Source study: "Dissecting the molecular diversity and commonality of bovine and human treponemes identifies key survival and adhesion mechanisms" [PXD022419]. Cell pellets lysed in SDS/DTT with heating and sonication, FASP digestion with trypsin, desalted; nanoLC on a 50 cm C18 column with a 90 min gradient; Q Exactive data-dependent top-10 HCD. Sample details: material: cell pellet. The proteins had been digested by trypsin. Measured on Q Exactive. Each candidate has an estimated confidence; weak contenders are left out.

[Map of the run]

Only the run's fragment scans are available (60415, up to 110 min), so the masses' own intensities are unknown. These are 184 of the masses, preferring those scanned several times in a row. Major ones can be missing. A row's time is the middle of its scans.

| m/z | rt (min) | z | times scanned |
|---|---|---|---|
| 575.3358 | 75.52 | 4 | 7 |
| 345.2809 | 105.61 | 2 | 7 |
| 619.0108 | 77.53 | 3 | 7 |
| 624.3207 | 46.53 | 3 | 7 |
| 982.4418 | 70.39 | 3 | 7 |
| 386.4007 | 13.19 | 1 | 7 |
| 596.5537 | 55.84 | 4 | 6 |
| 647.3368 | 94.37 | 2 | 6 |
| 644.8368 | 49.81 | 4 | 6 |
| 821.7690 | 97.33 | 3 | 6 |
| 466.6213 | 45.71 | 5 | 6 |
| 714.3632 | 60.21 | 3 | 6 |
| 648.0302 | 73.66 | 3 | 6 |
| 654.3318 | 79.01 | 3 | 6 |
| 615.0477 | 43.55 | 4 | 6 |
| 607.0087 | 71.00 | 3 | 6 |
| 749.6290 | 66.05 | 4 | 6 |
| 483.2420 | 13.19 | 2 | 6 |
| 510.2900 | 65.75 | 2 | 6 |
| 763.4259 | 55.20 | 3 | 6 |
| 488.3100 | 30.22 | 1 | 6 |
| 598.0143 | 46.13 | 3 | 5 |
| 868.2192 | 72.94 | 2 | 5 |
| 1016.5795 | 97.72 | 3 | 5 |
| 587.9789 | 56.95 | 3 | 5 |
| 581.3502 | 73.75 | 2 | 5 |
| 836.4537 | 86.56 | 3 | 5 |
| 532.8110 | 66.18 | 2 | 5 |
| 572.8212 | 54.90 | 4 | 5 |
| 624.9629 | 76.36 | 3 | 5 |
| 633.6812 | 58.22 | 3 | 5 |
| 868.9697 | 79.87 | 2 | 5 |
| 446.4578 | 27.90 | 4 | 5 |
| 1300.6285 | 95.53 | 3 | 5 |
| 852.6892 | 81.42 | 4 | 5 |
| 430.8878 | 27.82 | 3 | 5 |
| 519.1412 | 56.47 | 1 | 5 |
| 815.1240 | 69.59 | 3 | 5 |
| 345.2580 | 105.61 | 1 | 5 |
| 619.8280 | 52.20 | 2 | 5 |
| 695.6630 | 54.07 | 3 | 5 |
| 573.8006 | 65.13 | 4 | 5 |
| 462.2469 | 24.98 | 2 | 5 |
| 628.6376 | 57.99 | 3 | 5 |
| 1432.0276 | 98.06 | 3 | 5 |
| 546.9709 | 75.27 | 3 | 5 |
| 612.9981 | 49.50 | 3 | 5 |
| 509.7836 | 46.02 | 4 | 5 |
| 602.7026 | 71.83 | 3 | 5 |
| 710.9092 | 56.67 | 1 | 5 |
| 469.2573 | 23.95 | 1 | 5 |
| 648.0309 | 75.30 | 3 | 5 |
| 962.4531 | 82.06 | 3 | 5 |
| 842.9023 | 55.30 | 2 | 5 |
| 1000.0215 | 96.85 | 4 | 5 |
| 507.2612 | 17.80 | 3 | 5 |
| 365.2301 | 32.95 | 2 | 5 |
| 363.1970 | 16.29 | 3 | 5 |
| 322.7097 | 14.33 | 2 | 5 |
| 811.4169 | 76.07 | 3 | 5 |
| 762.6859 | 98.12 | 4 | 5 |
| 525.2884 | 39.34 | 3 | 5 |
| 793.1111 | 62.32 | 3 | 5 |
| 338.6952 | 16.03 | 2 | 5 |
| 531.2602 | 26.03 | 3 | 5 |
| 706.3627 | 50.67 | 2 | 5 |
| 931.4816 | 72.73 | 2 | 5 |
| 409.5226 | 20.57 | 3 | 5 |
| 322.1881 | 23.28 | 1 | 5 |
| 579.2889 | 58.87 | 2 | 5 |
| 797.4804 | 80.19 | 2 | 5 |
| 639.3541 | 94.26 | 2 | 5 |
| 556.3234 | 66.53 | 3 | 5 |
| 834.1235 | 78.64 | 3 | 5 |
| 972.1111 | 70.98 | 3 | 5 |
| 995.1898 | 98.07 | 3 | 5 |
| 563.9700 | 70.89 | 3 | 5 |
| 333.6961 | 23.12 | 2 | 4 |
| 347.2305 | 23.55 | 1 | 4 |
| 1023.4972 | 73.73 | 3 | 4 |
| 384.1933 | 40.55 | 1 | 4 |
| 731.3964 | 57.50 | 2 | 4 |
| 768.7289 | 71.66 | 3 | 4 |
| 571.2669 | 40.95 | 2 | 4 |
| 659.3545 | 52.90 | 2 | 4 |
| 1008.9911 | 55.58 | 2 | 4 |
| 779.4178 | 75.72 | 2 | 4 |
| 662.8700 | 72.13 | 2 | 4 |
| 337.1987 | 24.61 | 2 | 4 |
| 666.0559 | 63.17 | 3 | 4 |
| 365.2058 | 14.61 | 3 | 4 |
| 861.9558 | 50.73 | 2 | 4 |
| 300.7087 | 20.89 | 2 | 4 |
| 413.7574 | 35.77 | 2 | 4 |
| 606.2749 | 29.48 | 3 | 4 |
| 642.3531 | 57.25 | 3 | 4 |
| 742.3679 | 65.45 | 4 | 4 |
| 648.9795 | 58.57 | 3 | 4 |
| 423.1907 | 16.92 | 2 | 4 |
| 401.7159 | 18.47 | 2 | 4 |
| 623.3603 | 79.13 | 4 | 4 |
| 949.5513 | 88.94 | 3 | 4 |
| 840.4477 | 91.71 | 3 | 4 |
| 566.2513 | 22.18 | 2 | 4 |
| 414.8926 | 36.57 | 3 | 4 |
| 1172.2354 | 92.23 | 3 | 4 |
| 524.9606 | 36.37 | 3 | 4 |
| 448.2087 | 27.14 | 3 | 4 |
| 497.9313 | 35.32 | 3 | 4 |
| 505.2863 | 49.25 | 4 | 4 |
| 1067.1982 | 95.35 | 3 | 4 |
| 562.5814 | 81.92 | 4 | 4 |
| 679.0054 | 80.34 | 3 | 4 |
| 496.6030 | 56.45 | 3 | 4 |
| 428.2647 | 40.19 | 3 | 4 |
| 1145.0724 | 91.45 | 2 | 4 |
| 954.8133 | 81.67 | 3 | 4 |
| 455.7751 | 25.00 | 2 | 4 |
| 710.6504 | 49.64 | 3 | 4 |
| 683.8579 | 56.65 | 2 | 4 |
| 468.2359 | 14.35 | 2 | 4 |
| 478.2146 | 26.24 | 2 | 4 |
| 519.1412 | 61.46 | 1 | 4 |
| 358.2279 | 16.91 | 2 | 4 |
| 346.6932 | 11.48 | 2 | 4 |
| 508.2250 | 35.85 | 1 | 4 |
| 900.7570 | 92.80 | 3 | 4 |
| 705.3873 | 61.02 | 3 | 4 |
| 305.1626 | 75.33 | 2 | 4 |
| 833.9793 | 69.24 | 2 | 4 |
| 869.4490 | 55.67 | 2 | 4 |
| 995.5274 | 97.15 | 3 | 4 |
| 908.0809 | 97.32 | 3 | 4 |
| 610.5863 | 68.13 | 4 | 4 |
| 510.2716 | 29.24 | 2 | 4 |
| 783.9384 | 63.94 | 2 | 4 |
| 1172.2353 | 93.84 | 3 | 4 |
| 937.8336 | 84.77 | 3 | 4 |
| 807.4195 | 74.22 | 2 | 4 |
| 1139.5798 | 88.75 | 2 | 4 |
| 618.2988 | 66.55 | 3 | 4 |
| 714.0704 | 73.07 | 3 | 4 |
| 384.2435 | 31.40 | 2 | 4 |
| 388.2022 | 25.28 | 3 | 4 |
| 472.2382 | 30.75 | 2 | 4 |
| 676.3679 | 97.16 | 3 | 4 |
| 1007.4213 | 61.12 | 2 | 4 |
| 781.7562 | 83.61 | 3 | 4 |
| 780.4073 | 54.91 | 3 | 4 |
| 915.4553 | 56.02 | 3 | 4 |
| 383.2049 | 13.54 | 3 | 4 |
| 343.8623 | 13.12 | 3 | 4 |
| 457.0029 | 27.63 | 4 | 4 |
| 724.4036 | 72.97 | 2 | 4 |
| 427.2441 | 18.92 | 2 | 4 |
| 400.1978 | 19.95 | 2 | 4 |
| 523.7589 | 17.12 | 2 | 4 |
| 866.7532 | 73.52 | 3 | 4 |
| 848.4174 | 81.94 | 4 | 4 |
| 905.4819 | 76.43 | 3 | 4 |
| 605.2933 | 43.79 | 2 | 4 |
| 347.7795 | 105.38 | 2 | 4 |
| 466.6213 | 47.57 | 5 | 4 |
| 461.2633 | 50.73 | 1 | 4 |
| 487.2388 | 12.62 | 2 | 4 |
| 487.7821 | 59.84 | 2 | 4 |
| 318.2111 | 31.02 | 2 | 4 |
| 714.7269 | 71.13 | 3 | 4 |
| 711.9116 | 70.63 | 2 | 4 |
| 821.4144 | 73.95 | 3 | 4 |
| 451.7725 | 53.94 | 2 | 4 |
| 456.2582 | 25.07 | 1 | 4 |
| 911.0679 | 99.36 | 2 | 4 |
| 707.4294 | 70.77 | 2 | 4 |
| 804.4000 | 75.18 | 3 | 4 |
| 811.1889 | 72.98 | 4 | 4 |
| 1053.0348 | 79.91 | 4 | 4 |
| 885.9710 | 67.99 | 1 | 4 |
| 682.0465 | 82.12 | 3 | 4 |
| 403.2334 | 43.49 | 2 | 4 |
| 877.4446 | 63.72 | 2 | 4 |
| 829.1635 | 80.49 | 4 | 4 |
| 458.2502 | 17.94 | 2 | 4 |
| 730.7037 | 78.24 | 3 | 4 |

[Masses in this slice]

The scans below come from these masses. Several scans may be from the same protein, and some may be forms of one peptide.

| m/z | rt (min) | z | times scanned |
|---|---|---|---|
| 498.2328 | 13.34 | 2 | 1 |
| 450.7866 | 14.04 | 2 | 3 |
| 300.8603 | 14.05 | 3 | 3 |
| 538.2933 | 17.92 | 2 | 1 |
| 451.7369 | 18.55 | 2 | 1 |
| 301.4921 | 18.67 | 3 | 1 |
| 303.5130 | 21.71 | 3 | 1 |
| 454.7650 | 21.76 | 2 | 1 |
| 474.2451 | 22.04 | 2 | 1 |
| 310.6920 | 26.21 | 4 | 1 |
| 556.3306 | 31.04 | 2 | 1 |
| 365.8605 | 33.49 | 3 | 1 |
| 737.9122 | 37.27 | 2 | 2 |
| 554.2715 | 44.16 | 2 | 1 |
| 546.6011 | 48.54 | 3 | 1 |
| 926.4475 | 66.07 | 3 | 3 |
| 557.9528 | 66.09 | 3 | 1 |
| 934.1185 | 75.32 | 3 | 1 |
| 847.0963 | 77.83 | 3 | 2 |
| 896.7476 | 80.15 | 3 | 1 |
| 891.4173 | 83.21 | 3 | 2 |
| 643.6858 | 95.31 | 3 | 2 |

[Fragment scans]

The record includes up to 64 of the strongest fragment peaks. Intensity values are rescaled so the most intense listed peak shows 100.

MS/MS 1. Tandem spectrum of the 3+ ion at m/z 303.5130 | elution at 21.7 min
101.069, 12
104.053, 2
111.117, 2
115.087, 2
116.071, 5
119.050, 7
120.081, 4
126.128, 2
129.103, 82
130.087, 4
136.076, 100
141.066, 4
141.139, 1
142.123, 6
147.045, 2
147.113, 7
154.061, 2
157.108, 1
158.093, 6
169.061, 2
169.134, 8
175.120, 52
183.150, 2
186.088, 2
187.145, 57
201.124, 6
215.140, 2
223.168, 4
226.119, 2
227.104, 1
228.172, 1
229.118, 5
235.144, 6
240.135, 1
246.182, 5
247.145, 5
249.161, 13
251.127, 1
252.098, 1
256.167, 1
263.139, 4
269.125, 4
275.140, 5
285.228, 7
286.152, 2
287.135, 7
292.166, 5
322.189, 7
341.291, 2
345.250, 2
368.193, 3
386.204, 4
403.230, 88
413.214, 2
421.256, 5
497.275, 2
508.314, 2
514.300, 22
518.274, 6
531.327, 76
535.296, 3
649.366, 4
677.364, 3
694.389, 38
Assignment: TLYKVER
Confidence: 95%
Protein: Alpha-mannosidase (FUT82_03790, A0AAE6ISU0, Treponema phagedenis)
Fragment matches: 136.076 (immonium Y), 157.108 (y1-H2O), 158.093 (y1-NH3), 175.120 (y1), 187.145 (a2), 201.124 (int(VE-CO)), 215.140 (b2), 228.172 (int(KV)), 229.118 (int(VE)), 286.152 (y2-H2O), 287.135 (y2-NH3), 292.166 (int(YK)), 386.204 (y3-NH3), 403.230 (y3), 514.300 (y4-NH3), 531.327 (y4), 677.364 (y5-NH3), 694.389 (y5)

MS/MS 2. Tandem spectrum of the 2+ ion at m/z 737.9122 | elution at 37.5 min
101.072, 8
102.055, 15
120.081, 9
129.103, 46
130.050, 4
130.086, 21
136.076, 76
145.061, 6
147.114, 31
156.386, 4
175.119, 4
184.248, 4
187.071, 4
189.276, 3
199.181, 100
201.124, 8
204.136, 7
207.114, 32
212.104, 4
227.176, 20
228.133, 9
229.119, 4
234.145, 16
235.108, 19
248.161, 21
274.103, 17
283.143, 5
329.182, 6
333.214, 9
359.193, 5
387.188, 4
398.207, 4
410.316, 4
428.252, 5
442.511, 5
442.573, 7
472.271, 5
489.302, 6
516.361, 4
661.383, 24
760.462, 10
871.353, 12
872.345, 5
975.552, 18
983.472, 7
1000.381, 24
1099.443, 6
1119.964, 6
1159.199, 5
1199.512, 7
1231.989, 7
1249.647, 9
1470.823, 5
Assignment: IISGESGAVTAGVVSK
Confidence: 99%
Protein: Diaminopropionate ammonia-lyase (ygeX, A0A0B7GRS5, Treponema phagedenis)
Fragment matches: 102.055 (immonium E), 129.103 (y1-H2O), 130.086 (y1-NH3), 147.114 (y1), 199.181 (a2), 227.176 (b2), 228.133 (int(GAV)), 234.145 (y2), 274.103 (int(SGE)), 329.182 (int(GAVT)), 333.214 (y3), 387.188 (int(ISGE)), 472.271 (y5-NH3), 489.302 (y5), 661.383 (y7), 760.462 (y8), 975.552 (y11)

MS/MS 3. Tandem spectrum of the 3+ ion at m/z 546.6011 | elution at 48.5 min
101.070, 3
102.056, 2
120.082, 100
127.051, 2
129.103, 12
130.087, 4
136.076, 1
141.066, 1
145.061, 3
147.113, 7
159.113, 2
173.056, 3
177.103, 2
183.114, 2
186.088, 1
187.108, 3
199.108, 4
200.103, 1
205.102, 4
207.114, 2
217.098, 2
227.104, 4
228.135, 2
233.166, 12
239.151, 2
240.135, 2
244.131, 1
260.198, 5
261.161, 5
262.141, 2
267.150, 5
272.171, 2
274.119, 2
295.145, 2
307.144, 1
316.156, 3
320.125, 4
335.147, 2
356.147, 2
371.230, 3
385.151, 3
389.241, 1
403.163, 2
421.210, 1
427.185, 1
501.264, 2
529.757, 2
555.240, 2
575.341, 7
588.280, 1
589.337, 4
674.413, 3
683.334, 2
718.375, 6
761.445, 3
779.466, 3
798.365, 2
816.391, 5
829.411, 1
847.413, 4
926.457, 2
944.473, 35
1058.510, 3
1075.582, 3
Assignment: DGFFLNPEEAQKDK
Confidence: 99%
Protein: Alpha-mannosidase (FUT82_03790, A0AAE6ISU0, Treponema phagedenis)
Fragment matches: 101.070 (immonium Q), 102.056 (immonium E), 120.082 (immonium F), 129.103 (y1-H2O), 130.087 (y1-NH3), 145.061 (a2), 147.113 (y1), 173.056 (b2), 187.108 (y3-NH3++), 199.108 (int(PE-CO)), 200.103 (int(AQ)), 227.104 (int(PE)), 228.135 (int(LN)), 233.166 (int(FL-CO)), 244.131 (y2-H2O), 261.161 (int(FL)), 262.141 (y2), 267.150 (int(FF-CO)), 295.145 (int(FF)), 320.125 (b3), 356.147 (int(PEE)), 427.185 (int(PEEA)), 501.264 (y4-NH3), 529.757 (y9++), 555.240 (int(PEEAQ)), 589.337 (y5), 683.334 (int(PEEAQK)), 718.375 (y6), 829.411 (y7-H2O), 847.413 (y7), 926.457 (y8-H2O), 944.473 (y8), 1058.510 (y9)
Probable second peptide in the scan: QGFSVSVELK, 2+, precursor 547.30. Ions: 186.088 (b2), 260.198 (y2), 389.241 (y3), 575.341 (y5), 674.413 (y6), 761.445 (y7)

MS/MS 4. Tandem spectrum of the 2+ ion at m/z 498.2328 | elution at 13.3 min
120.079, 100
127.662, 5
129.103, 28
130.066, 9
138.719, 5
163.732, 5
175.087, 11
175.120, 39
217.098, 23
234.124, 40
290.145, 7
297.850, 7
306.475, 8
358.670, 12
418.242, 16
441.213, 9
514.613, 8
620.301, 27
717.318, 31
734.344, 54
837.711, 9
Assignment: NFNSDKDR
Confidence: 99%
Protein: Alpha-mannosidase (FUT82_03790, A0AAE6ISU0, Treponema phagedenis)
Fragment matches: 120.079 (immonium F), 175.120 (y1), 234.124 (a2), 290.145 (y2), 358.670 (y6-H2O++), 418.242 (y3), 441.213 (y7++), 620.301 (y5), 717.318 (y6-NH3), 734.344 (y6)

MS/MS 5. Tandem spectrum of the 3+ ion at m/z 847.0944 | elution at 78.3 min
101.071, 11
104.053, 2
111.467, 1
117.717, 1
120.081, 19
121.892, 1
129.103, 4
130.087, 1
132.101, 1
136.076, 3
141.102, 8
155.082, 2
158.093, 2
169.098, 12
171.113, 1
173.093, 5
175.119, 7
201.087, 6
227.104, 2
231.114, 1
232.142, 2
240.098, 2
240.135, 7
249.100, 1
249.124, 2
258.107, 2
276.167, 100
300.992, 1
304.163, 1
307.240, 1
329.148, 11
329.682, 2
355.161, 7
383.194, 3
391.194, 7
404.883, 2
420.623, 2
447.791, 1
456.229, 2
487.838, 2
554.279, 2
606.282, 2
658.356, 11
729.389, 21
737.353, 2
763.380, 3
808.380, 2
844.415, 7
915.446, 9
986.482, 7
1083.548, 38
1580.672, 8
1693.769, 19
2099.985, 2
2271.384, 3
Assignment: no confident match

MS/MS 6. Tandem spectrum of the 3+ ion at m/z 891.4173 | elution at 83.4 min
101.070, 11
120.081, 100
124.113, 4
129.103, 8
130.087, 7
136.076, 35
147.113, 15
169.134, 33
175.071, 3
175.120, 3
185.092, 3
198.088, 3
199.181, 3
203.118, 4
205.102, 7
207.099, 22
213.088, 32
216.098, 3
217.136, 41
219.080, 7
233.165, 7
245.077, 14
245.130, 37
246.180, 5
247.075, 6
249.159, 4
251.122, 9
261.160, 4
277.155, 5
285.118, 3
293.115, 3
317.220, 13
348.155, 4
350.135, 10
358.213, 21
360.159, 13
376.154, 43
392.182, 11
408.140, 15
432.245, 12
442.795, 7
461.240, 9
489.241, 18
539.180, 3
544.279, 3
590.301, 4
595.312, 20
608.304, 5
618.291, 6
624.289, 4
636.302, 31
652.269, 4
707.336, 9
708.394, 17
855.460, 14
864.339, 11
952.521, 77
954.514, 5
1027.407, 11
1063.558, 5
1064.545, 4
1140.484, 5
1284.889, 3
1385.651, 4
Assignment: LMDEYPDYLFMSSQPFLYDAVK
Confidence: 99%
Protein: Alpha-mannosidase (FUT82_03790, A0AAE6ISU0, Treponema phagedenis)
Fragment matches: 101.070 (immonium Q), 120.081 (immonium F), 129.103 (y1-H2O), 130.087 (y1-NH3), 136.076 (immonium Y), 147.113 (y1), 175.071 (int(SS)), 185.092 (int(PD-CO)), 198.088 (int(SQ-H2O)), 213.088 (int(PD)), 216.098 (int(SQ)), 217.136 (a2), 219.080 (int(MS)), 233.165 (int(LF-CO)), 245.077 (int(DE)), 245.130 (b2), 246.180 (y2), 247.075 (int(MD)), 249.159 (int(YL-CO)), 261.160 (int(LF)), 277.155 (int(YL)), 293.115 (int(EY)), 317.220 (y3), 350.135 (int(YDA)), 358.213 (int(PFL)), 360.159 (b3), 392.182 (int(DYL)), 408.140 (int(DEY)), 432.245 (y4), 539.180 (int(MDEY)), 595.312 (y5), 636.302 (int(PDYLF)), 652.269 (b5), 707.336 (int(PFLYDA)), 708.394 (y6), 855.460 (y7), 864.339 (b7), 952.521 (y8), 1027.407 (b8), 1063.558 (y9-NH3), 1140.484 (b9), 1385.651 (y12)

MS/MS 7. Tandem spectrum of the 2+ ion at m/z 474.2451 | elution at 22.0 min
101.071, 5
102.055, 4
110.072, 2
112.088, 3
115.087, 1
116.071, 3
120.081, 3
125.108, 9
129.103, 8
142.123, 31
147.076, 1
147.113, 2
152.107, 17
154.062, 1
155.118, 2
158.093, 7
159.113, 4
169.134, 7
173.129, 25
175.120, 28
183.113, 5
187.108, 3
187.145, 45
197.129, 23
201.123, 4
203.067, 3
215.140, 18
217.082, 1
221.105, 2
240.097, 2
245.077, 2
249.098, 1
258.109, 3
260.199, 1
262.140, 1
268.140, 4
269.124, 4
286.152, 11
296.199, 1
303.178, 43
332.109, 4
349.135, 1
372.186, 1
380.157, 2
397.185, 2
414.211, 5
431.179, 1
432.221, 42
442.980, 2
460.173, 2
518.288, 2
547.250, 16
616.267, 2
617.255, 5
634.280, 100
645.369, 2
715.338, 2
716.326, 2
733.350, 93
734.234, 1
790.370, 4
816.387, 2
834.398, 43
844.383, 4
Assignment: LTVSDEQR
Confidence: 99%
Protein: Alpha-mannosidase (FUT82_03790, A0AAE6ISU0, Treponema phagedenis)
Fragment matches: 101.071 (immonium Q), 102.055 (immonium E), 112.088 (immonium R-NH3), 158.093 (y1-NH3), 159.113 (int(VS-CO)), 173.129 (int(TV-CO)), 175.120 (y1), 183.113 (int(TV-H2O)), 187.108 (int(VS)), 187.145 (a2), 197.129 (b2-H2O), 201.123 (int(TV)), 203.067 (int(SD)), 215.140 (b2), 217.082 (int(DE-CO)), 240.097 (int(EQ-H2O)), 245.077 (int(DE)), 258.109 (int(EQ)), 286.152 (y2-NH3), 296.199 (b3-H2O), 303.178 (y2), 332.109 (int(SDE)), 414.211 (y3-H2O), 431.179 (int(VSDE)), 432.221 (y3), 547.250 (y4), 616.267 (y5-H2O), 617.255 (y5-NH3), 634.280 (y5), 715.338 (y6-H2O), 716.326 (y6-NH3), 733.350 (y6), 816.387 (y7-H2O), 834.398 (y7)

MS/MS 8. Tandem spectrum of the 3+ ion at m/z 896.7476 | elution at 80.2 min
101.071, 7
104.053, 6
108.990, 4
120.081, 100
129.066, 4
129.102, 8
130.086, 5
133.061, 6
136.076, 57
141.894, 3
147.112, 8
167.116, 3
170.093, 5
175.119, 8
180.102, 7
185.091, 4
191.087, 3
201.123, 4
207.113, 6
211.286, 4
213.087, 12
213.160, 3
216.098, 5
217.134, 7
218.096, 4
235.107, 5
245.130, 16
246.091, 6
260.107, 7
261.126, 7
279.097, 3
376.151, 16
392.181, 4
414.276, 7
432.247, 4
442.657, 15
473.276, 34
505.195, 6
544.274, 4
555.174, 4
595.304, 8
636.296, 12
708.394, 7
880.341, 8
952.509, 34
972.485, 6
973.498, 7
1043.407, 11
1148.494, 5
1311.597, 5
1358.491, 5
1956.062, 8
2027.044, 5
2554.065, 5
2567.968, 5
Against scan 6, the neutral mass is about 15.99 Da heavier. The peaks in common include scan 6's y1, y4, y5, y6 and y8. Shifted by that mass: scan 6's b2 to 261.126, b3 to 376.151, b7 to 880.341, b8 to 1043.407.
Assignment: LM[Oxidation]DEYPDYLFMSSQPFLYDAVK
Confidence: 90%
Protein: Alpha-mannosidase (FUT82_03790, A0AAE6ISU0, Treponema phagedenis)
Fragment matches: 101.071 (immonium Q), 104.053 (immonium M), 120.081 (immonium F), 129.102 (y1-H2O), 130.086 (y1-NH3), 136.076 (immonium Y), 147.112 (y1), 185.091 (int(PD-CO)), 213.087 (int(PD)), 216.098 (int(SQ)), 217.134 (int(PF-CO)), 245.130 (int(PF)), 261.126 (b2), 279.097 (int(DY)), 376.151 (b3), 392.181 (int(DYL)), 432.247 (y4), 505.195 (b4), 555.174 (int(M[Oxidation]DEY)), 595.304 (y5), 636.296 (int(PDYLF)), 708.394 (y6), 880.341 (b7), 952.509 (y8), 1043.407 (b8)

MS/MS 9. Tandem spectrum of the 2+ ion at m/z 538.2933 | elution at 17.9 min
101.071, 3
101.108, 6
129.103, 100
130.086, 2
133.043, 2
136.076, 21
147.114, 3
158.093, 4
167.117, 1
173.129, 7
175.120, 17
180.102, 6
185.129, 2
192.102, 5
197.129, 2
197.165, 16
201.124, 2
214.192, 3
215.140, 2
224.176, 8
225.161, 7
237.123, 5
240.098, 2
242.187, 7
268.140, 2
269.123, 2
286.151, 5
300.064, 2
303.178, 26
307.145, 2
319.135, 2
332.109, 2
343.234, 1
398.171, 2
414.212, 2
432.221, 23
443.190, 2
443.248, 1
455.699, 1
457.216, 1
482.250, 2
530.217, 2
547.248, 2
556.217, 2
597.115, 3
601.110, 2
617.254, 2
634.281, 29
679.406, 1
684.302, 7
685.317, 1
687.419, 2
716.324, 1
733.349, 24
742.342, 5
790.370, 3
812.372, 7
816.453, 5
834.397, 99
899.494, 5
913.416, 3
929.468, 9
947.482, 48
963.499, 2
Against scan 7, the neutral mass is about 128.10 Da heavier. Shared peaks include scan 7's y1, y2, y3, y4, y5, y6 and y7. Moved by the same mass: that scan's b2 to 343.234 (b3 here).
Assignment: KLTVSDEQR
Confidence: 99%
Protein: Alpha-mannosidase (FUT82_03790, A0AAE6ISU0, Treponema phagedenis)
Fragment matches: 101.071 (immonium Q), 101.108 (a1), 158.093 (y1-NH3), 173.129 (int(TV-CO)), 175.120 (y1), 197.129 (int(LT-H2O)), 201.124 (int(TV)), 214.192 (a2), 215.140 (int(LT)), 224.176 (b2-H2O), 225.161 (b2-NH3), 242.187 (b2), 286.151 (y2-NH3), 303.178 (y2), 332.109 (int(SDE)), 343.234 (b3), 414.212 (y3-H2O), 432.221 (y3), 530.217 (y4-NH3), 547.248 (y4), 617.254 (y5-NH3), 634.281 (y5), 716.324 (y6-NH3), 733.349 (y6), 834.397 (y7), 929.468 (y8-H2O), 947.482 (y8)

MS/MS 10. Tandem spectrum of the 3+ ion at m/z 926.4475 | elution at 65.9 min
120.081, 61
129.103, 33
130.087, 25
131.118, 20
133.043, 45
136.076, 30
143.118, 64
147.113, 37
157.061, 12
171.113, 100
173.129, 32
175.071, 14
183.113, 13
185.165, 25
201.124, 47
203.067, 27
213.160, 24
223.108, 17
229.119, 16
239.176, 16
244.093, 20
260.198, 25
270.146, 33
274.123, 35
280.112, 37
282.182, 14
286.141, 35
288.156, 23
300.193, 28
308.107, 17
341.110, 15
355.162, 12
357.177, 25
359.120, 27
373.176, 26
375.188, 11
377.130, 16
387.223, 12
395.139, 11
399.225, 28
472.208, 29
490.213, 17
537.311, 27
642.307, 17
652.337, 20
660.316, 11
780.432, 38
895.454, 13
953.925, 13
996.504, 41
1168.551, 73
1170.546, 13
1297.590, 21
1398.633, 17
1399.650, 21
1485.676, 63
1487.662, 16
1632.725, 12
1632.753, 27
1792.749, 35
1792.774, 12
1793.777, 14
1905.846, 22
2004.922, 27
Assignment: IGLDSSSIVLC[Carbamidomethyl]FSTEGDTDKDNYLK
Confidence: 98%
Protein: Diaminopropionate ammonia-lyase (ygeX, A0A0B7GRS5, Treponema phagedenis)
Fragment matches: 120.081 (immonium F), 129.103 (y1-H2O), 130.087 (y1-NH3), 133.043 (immonium C(cam)), 136.076 (immonium Y), 143.118 (a2), 147.113 (y1), 157.061 (int(SS-H2O)), 171.113 (b2), 173.129 (int(SI-CO)), 175.071 (int(SS)), 183.113 (int(SI-H2O)), 185.165 (int(IV-CO)), 201.124 (int(SI)), 203.067 (int(DS)), 213.160 (int(IV)), 229.119 (int(LD)), 260.198 (y2), 270.146 (int(SSI-H2O)), 274.123 (int(LC[Carbamidomethyl])), 280.112 (int(C[Carbamidomethyl]F-CO)), 282.182 (int(SIV-H2O)), 286.141 (int(GLD)), 288.156 (int(SSI)), 300.193 (int(SIV)), 308.107 (int(C[Carbamidomethyl]F)), 373.176 (int(GLDS)), 375.188 (int(SSSI)), 377.130 (int(DSSS)), 387.223 (int(SSIV)), 395.139 (int(C[Carbamidomethyl]FS)), 399.225 (b4), 537.311 (y4), 642.307 (b7-H2O), 652.337 (y5), 660.316 (b7), 780.432 (y6), 895.454 (y7), 996.504 (y8), 1168.551 (y10), 1297.590 (y11), 1398.633 (y12), 1485.676 (y13), 1632.725 (y14), 1792.774 (y15), 1793.777 (y15 13C), 1905.846 (y16), 2004.922 (y17)

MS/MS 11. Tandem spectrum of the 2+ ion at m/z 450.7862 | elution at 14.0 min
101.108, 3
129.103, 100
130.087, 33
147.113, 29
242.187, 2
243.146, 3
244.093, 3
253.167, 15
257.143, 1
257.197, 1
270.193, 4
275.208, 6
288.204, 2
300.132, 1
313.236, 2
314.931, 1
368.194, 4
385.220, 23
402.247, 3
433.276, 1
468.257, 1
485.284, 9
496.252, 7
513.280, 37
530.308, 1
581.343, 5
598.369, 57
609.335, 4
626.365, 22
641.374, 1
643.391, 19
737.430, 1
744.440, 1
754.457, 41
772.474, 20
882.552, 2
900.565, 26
Assignment: IRDQLKK
Confidence: 98%
Protein: Alpha-mannosidase (FUT82_03790, A0AAE6ISU0, Treponema phagedenis)
Fragment matches: 101.108 (immonium K), 129.103 (y1-H2O), 130.087 (y1-NH3), 147.113 (y1), 242.187 (int(LK)), 244.093 (int(DQ)), 253.167 (b2-NH3), 257.143 (b4++), 257.197 (y2-H2O), 270.193 (b2), 275.208 (y2), 368.194 (b3-NH3), 385.220 (b3), 485.284 (a4), 496.252 (b4-NH3), 513.280 (b4), 598.369 (a5), 609.335 (b5-NH3), 626.365 (b5), 737.430 (b6-NH3), 754.457 (b6), 900.565 (parent)

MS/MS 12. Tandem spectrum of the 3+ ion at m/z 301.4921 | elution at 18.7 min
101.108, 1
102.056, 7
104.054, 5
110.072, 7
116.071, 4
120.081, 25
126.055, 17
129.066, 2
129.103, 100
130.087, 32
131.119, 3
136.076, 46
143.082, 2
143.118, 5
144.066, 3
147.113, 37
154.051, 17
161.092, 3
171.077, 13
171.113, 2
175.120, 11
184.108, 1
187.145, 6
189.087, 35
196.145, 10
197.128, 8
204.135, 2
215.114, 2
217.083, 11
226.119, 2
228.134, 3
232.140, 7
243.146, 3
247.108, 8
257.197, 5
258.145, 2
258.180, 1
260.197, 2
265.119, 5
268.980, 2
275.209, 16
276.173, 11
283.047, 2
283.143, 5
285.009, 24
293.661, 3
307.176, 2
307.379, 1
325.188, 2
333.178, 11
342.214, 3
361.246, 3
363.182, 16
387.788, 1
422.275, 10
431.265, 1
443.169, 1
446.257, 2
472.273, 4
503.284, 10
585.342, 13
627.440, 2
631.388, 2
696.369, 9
Assignment: TSEYFKK
Confidence: 98%
Protein: Alpha-mannosidase (FUT82_03790, A0AAE6ISU0, Treponema phagedenis)
Fragment matches: 101.108 (immonium K), 102.056 (immonium E), 120.081 (immonium F), 129.103 (y1-H2O), 130.087 (y1-NH3), 136.076 (immonium Y), 147.113 (y1), 161.092 (a2), 171.077 (b2-H2O), 189.087 (b2), 257.197 (y2-H2O), 258.180 (y2-NH3), 275.209 (y2), 422.275 (y3), 585.342 (y4), 696.369 (y5-H2O)

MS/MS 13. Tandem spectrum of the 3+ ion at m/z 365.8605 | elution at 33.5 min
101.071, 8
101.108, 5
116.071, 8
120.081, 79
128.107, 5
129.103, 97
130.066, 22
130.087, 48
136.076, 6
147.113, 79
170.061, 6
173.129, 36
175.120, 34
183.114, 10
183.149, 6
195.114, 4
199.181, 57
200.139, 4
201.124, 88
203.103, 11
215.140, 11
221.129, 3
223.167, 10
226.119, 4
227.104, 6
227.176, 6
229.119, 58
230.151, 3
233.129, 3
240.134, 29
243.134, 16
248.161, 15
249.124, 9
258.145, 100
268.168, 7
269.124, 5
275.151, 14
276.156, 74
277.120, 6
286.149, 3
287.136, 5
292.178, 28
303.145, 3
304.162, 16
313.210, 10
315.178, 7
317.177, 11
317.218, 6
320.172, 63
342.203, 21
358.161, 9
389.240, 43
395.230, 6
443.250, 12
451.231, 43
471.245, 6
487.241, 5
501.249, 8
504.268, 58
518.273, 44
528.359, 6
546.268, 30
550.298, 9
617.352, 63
Assignment: RYPEVFER
Confidence: 95%
Protein: Alpha-mannosidase (FUT82_03790, A0AAE6ISU0, Treponema phagedenis)
Fragment matches: 120.081 (immonium F), 136.076 (immonium Y), 175.120 (y1), 226.119 (y3++), 286.149 (y2-H2O), 287.136 (y2-NH3), 292.178 (a2), 303.145 (b2-NH3), 304.162 (y2), 320.172 (b2), 451.231 (y3), 518.273 (a4), 546.268 (b4), 550.298 (y4)

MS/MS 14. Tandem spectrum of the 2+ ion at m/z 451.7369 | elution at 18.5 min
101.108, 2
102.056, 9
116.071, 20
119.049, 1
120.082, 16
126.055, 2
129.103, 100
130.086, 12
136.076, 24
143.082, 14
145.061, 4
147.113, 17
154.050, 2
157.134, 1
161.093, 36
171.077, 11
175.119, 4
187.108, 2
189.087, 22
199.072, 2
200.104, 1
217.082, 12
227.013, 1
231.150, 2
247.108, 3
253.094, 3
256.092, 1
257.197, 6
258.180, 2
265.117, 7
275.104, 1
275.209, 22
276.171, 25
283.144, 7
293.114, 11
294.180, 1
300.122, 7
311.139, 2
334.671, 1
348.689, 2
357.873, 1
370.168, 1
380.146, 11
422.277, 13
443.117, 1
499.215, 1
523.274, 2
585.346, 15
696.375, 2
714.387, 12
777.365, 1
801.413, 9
The same neutral mass as scan 12, at another charge and at about the same time. Recurring here: scan 12's b2, y1, y2, y3 and y4.
Assignment: TSEYFKK
Confidence: 99%
Protein: Alpha-mannosidase (FUT82_03790, A0AAE6ISU0, Treponema phagedenis)
Fragment matches: 101.108 (immonium K), 102.056 (immonium E), 120.082 (immonium F), 129.103 (y1-H2O), 130.086 (y1-NH3), 136.076 (immonium Y), 147.113 (y1), 161.093 (a2), 171.077 (b2-H2O), 189.087 (b2), 199.072 (int(SE-H2O)), 217.082 (int(SE)), 257.197 (y2-H2O), 258.180 (y2-NH3), 265.117 (int(EY-CO)), 275.104 (int(EY-H2O)), 275.209 (y2), 276.171 (int(FK)), 283.144 (int(YF-CO)), 293.114 (int(EY)), 300.122 (b3-H2O), 311.139 (int(YF)), 348.689 (y5-H2O++), 370.168 (b6-NH3++), 380.146 (int(SEY)), 422.277 (y3), 585.346 (y4), 696.375 (y5-H2O), 714.387 (y5), 801.413 (y6)

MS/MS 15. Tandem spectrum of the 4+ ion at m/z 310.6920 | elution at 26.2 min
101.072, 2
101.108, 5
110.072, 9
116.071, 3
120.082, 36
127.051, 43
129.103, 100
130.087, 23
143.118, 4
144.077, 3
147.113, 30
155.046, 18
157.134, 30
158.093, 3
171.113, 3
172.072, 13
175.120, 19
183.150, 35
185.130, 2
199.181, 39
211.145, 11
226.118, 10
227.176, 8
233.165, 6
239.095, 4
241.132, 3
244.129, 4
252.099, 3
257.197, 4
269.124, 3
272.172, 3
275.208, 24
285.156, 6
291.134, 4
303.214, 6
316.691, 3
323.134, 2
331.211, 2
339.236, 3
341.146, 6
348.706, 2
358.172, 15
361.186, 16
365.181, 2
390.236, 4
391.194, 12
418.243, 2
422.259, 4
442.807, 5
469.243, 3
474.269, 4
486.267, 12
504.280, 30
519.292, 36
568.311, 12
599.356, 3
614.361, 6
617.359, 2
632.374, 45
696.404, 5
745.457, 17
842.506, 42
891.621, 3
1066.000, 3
Assignment: LLGNPLKNDKK
Confidence: 99%
Protein: Diaminopropionate ammonia-lyase (ygeX, A0A0B7GRS5, Treponema phagedenis)
Fragment matches: 101.108 (immonium K), 129.103 (y1-H2O), 130.087 (y1-NH3), 147.113 (y1), 199.181 (a2), 227.176 (b2), 244.129 (y4-NH3++), 257.197 (y2-H2O), 269.124 (int(GNP)), 275.208 (y2), 285.156 (int(LGN)), 316.691 (y5++), 358.172 (int(KND)), 390.236 (y3), 474.269 (b9-H2O++), 486.267 (y4-H2O), 504.280 (y4), 568.311 (int(PLKND)), 614.361 (y5-H2O), 632.374 (y5), 696.404 (int(PLKNDK)), 745.457 (y6), 842.506 (y7)

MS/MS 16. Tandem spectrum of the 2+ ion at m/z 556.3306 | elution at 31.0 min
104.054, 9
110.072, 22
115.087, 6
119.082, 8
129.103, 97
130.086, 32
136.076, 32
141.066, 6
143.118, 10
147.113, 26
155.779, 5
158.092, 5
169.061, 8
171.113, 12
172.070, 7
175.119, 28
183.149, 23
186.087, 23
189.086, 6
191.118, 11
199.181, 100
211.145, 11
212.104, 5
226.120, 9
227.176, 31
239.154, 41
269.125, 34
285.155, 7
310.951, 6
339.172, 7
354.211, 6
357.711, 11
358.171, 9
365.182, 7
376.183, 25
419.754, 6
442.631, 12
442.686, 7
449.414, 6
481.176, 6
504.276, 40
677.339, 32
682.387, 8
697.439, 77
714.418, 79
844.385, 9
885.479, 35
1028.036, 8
Against scan 15, this peptide measures about 128.09 Da lighter. Shared peaks include that scan's b2 and y1. Shifted by that mass: that scan's y4 to 376.183 (y3 here), y5 to 504.276 (y4 here), y7 to 714.418 (y6 here).
Assignment: LLGNPLKNDK
Confidence: 98%
Protein: Diaminopropionate ammonia-lyase (ygeX, A0A0B7GRS5, Treponema phagedenis)
Fragment matches: 129.103 (y1-H2O), 130.086 (y1-NH3), 147.113 (y1), 199.181 (a2), 227.176 (b2), 269.125 (int(GNP)), 285.155 (int(LGN)), 357.711 (y6++), 358.171 (y3-H2O), 376.183 (y3), 504.276 (y4), 714.418 (y6), 885.479 (y8)

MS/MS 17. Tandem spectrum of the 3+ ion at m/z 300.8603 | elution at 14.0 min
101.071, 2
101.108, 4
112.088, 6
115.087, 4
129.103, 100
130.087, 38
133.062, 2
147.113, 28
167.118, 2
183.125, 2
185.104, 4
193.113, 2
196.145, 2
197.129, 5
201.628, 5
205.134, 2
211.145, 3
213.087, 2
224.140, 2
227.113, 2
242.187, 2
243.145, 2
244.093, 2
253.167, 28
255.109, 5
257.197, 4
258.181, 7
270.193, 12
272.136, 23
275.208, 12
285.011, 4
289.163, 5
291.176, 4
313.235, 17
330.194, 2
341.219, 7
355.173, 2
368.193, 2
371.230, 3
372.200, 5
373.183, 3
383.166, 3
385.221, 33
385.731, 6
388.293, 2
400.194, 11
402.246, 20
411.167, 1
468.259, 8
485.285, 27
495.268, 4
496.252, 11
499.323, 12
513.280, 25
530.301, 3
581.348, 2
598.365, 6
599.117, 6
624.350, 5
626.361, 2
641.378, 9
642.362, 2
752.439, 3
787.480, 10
Same neutral mass as scan 11, in a different charge state and at about the same time. The peaks in common include scan 11's b2, b3, b4, b5, y1 and y2.
Assignment: IRDQLKK
Confidence: 98%
Protein: Alpha-mannosidase (FUT82_03790, A0AAE6ISU0, Treponema phagedenis)
Fragment matches: 101.071 (immonium Q), 101.108 (immonium K), 112.088 (immonium R-NH3), 129.103 (y1-H2O), 130.087 (y1-NH3), 147.113 (y1), 193.113 (b3++), 242.187 (int(LK)), 244.093 (int(DQ)), 253.167 (b2-NH3), 257.197 (y2-H2O), 258.181 (y2-NH3), 270.193 (b2), 272.136 (int(RD)), 275.208 (y2), 368.193 (b3-NH3), 385.221 (b3), 385.731 (y6-NH3++), 388.293 (y3), 400.194 (int(RDQ)), 485.285 (a4), 495.268 (b4-H2O), 496.252 (b4-NH3), 499.323 (y4-NH3), 513.280 (b4), 598.365 (a5), 626.361 (b5), 787.480 (y6)

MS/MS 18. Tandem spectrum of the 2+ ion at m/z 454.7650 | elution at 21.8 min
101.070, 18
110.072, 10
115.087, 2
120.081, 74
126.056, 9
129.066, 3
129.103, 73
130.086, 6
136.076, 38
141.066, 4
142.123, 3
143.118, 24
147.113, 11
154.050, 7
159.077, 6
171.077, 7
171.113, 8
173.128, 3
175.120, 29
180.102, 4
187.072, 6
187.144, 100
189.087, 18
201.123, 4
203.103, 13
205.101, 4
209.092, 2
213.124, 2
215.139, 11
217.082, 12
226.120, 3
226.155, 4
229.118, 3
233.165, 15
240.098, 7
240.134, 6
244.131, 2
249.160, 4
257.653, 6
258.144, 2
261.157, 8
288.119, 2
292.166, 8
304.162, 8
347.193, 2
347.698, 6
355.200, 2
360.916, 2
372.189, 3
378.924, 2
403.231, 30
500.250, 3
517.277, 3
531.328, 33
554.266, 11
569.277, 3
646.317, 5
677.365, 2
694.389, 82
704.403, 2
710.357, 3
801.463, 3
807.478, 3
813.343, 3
Same neutral mass as scan 1, at another charge and at about the same time. The peaks in common include that scan's b2, y1, y3, y4 and y5.
Assignment: TLYKVER
Confidence: 99%
Protein: Alpha-mannosidase (FUT82_03790, A0AAE6ISU0, Treponema phagedenis)
Fragment matches: 136.076 (immonium Y), 175.120 (y1), 187.144 (a2), 201.123 (int(VE-CO)), 215.139 (b2), 229.118 (int(VE)), 257.653 (y4-NH3++), 292.166 (int(YK)), 304.162 (y2), 347.698 (y5++), 403.231 (y3), 531.328 (y4), 677.365 (y5-NH3), 694.389 (y5), 807.478 (y6)

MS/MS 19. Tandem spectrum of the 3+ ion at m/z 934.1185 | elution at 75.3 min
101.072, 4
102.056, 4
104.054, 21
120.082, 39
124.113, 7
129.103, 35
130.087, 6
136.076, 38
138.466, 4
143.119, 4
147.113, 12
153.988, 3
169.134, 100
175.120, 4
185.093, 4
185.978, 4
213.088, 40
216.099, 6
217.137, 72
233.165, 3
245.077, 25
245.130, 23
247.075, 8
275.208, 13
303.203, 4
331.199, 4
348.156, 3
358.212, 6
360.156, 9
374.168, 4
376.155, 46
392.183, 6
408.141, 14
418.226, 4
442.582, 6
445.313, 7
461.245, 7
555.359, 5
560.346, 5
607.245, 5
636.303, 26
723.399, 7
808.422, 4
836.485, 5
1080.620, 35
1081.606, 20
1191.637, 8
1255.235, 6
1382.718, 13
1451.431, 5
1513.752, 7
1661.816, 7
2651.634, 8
Compared with scan 6, this peptide measures about 128.10 Da heavier. The peaks in common include that scan's b2, b3 and y1. Shifted by that mass: that scan's y3 to 445.313 (y4 here), y4 to 560.346 (y5 here), y5 to 723.399 (y6 here), y6 to 836.485 (y7 here), y8 to 1080.620 (y9 here).
Assignment: LMDEYPDYLFMSSQPFLYDAVKK
Confidence: 99%
Protein: Alpha-mannosidase (FUT82_03790, A0AAE6ISU0, Treponema phagedenis)
Fragment matches: 101.072 (immonium Q), 102.056 (immonium E), 104.054 (immonium M), 120.082 (immonium F), 129.103 (y1-H2O), 130.087 (y1-NH3), 136.076 (immonium Y), 147.113 (y1), 185.093 (int(PD-CO)), 213.088 (int(PD)), 216.099 (int(SQ)), 217.137 (a2), 245.077 (int(DE)), 245.130 (b2), 247.075 (int(MD)), 275.208 (y2), 358.212 (int(PFL)), 360.156 (b3), 392.183 (int(DYL)), 408.141 (int(DEY)), 445.313 (y4), 560.346 (y5), 636.303 (int(PDYLF)), 723.399 (y6), 836.485 (y7), 1080.620 (y9), 1191.637 (y10-NH3), 1382.718 (y12), 1513.752 (y13)

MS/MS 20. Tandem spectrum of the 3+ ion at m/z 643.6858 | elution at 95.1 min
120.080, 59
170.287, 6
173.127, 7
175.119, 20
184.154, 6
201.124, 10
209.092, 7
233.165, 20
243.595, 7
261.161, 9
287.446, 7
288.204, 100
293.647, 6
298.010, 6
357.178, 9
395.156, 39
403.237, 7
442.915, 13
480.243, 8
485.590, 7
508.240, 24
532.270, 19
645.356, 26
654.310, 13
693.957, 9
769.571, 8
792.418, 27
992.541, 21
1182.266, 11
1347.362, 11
Assignment: EPADLQLAVSLFIEDLR
Confidence: 99%
Protein: Alpha-mannosidase (FUT82_03790, A0AAE6ISU0, Treponema phagedenis)
Fragment matches: 120.080 (immonium F), 173.127 (int(SL-CO)), 175.119 (y1), 201.124 (int(SL)), 209.092 (b2-H2O), 233.165 (int(LF-CO)), 261.161 (int(LF)), 288.204 (y2), 357.178 (int(DLQ)), 395.156 (b4-H2O), 508.240 (b5-H2O), 532.270 (y4), 645.356 (y5), 654.310 (b6), 792.418 (y6), 992.541 (y8)

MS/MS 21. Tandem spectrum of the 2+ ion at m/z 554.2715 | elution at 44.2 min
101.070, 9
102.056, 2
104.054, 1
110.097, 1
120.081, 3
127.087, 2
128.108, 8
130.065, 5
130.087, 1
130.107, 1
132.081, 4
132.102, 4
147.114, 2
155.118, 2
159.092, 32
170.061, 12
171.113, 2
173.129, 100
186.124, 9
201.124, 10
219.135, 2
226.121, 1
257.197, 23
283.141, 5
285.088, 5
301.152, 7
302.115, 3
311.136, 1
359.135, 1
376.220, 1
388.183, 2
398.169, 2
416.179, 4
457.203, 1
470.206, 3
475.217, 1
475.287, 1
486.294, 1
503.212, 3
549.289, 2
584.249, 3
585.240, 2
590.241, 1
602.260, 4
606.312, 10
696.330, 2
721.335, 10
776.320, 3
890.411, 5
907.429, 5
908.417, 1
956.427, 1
Assignment: TVWDGKDSSL
Confidence: 99%
Protein: Diaminopropionate ammonia-lyase (ygeX, A0A0B7GRS5, Treponema phagedenis)
Fragment matches: 132.102 (y1), 159.092 (immonium W), 173.129 (a2), 186.124 (int(GK)), 201.124 (b2), 219.135 (y2), 301.152 (int(DGK)), 302.115 (int(WD)), 359.135 (int(WDG)), 388.183 (int(GKDS)), 416.179 (int(DGKD)), 549.289 (y5), 606.312 (y6), 721.335 (y7)

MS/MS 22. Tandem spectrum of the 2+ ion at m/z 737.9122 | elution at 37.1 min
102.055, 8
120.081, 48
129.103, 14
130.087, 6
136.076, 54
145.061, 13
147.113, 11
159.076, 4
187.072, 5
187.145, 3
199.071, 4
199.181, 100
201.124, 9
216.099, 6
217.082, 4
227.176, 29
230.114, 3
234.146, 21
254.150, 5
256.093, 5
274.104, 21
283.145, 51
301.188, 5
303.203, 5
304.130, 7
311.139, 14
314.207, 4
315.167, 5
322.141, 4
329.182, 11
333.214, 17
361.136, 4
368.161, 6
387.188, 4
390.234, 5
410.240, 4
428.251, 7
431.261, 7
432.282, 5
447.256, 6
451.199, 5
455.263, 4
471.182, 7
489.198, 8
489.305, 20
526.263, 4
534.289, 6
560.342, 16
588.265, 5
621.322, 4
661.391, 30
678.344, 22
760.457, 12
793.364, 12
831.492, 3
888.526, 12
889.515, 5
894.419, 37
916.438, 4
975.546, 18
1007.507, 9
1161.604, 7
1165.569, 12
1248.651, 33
Same precursor as scan 2 and at about the same time. Shared peaks include scan 2's b2, y1, y2, y3, y5, y7, y8 and y11.
Assignment: IISGESGAVTAGVVSK
Confidence: 99%
Protein: Diaminopropionate ammonia-lyase (ygeX, A0A0B7GRS5, Treponema phagedenis)
Fragment matches: 102.055 (immonium E), 129.103 (y1-H2O), 130.087 (y1-NH3), 145.061 (int(SG)), 147.113 (y1), 159.076 (int(GE-CO)), 187.072 (int(GE)), 199.071 (int(ES-H2O)), 199.181 (a2), 201.124 (int(IS)), 216.099 (int(SGA)), 217.082 (int(ES)), 227.176 (b2), 230.114 (int(TAG)), 234.146 (y2), 256.093 (int(SGE-H2O)), 274.104 (int(SGE)), 314.207 (b3), 315.167 (int(SGAV)), 329.182 (int(GAVT)), 333.214 (y3), 361.136 (int(SGES)), 387.188 (int(ISGE)), 432.282 (y4), 489.305 (y5), 560.342 (y6), 661.391 (y7), 760.457 (y8), 831.492 (y9), 888.526 (y10), 975.546 (y11), 1161.604 (y13), 1248.651 (y14)
Probable second peptide in the scan: FYGTITDGSSGSGVK, 2+, precursor 738.36. Ions: 303.203 (y3), 311.139 (b2), 368.161 (b3), 390.234 (y4), 447.256 (y5), 534.289 (y6), 621.322 (y7), 678.344 (y8), 894.419 (y10), 1007.507 (y11), 1165.569 (y13)

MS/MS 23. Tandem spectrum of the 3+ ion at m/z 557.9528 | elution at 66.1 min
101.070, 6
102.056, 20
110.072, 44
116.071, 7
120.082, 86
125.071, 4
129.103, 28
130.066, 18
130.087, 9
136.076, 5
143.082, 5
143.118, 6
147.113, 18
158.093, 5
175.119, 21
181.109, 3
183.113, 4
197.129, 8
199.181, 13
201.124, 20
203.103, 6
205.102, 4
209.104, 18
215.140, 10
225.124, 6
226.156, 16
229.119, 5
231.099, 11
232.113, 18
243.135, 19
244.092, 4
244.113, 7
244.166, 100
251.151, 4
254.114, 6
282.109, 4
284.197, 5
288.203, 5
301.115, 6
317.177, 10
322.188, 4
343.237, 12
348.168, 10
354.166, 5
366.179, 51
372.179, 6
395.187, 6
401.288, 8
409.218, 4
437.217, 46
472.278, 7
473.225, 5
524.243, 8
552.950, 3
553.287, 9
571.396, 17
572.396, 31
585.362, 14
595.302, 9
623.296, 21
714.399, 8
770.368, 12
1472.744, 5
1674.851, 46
Assignment: DLHAWFSTELEVPK
Confidence: 99%
Protein: Alpha-mannosidase (FUT82_03790, A0AAE6ISU0, Treponema phagedenis)
Fragment matches: 102.056 (immonium E), 110.072 (immonium H), 120.082 (immonium F), 129.103 (y1-H2O), 130.087 (y1-NH3), 147.113 (y1), 181.109 (int(HA-CO)), 197.129 (int(VP)), 201.124 (a2), 203.103 (int(TE-CO)), 209.104 (int(HA)), 215.140 (int(EL-CO)), 225.124 (int(EL-H2O)), 226.156 (y2-H2O), 229.119 (b2), 231.099 (int(TE)), 243.135 (int(EL)), 244.166 (y2), 251.151 (int(LH)), 322.188 (int(LHA)), 343.237 (y3), 348.168 (b3-H2O), 354.166 (int(ELE-H2O)), 366.179 (b3), 372.179 (int(ELE)), 395.187 (int(HAW)), 409.218 (a4), 437.217 (b4), 472.278 (y4), 473.225 (int(TELE)), 585.362 (y5), 595.302 (a5), 623.296 (b5), 714.399 (y6), 770.368 (b6)

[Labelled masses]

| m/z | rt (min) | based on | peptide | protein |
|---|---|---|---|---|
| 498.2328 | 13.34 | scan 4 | NFNSDKDR | Alpha-mannosidase (A0AAE6ISU0) |
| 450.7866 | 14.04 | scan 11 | IRDQLKK | Alpha-mannosidase (A0AAE6ISU0) |
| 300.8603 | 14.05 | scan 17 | IRDQLKK | Alpha-mannosidase (A0AAE6ISU0) |
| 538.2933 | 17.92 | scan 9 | KLTVSDEQR | Alpha-mannosidase (A0AAE6ISU0) |
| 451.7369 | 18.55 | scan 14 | TSEYFKK | Alpha-mannosidase (A0AAE6ISU0) |
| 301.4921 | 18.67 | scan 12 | TSEYFKK | Alpha-mannosidase (A0AAE6ISU0) |
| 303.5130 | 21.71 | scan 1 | TLYKVER | Alpha-mannosidase (A0AAE6ISU0) |
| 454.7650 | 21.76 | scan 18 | TLYKVER | Alpha-mannosidase (A0AAE6ISU0) |
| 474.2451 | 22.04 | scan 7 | LTVSDEQR | Alpha-mannosidase (A0AAE6ISU0) |
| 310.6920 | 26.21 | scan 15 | LLGNPLKNDKK | ygeX |
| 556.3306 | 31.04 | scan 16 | LLGNPLKNDK | ygeX |
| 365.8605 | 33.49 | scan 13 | RYPEVFER | Alpha-mannosidase (A0AAE6ISU0) |
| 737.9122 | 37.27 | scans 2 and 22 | IISGESGAVTAGVVSK | ygeX |
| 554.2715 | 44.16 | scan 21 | TVWDGKDSSL | ygeX |
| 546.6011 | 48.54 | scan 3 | DGFFLNPEEAQKDK | Alpha-mannosidase (A0AAE6ISU0) |
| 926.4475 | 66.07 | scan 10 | IGLDSSSIVLC[Carbamidomethyl]FSTEGDTDKDNYLK | ygeX |
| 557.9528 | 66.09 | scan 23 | DLHAWFSTELEVPK | Alpha-mannosidase (A0AAE6ISU0) |
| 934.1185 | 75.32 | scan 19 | LMDEYPDYLFMSSQPFLYDAVKK | Alpha-mannosidase (A0AAE6ISU0) |
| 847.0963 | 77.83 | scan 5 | unlabelled | - |
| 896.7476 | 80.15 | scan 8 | LM[Oxidation]DEYPDYLFMSSQPFLYDAVK | Alpha-mannosidase (A0AAE6ISU0) |
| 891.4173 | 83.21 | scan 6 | LMDEYPDYLFMSSQPFLYDAVK | Alpha-mannosidase (A0AAE6ISU0) |
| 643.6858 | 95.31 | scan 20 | EPADLQLAVSLFIEDLR | Alpha-mannosidase (A0AAE6ISU0) |

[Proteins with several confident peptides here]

- Scans 1, 3, 4, 6, 7, 8, 9, 11, 12, 13, 14, 17, 18, 19, 20 and 23: 12 peptides of Alpha-mannosidase (FUT82_03790, A0AAE6ISU0, Treponema phagedenis). These scans cover residues 10-24, 32-45, 50-57, 62-75, 140-156, 212-225 and 269-299 of its 1040 residues.
- Scans 2, 10, 15, 16, 21 and 22: 5 peptides of Diaminopropionate ammonia-lyase (ygeX, A0A0B7GRS5, Treponema phagedenis). These scans cover residues 326-352 and 366-400 of its 400 residues.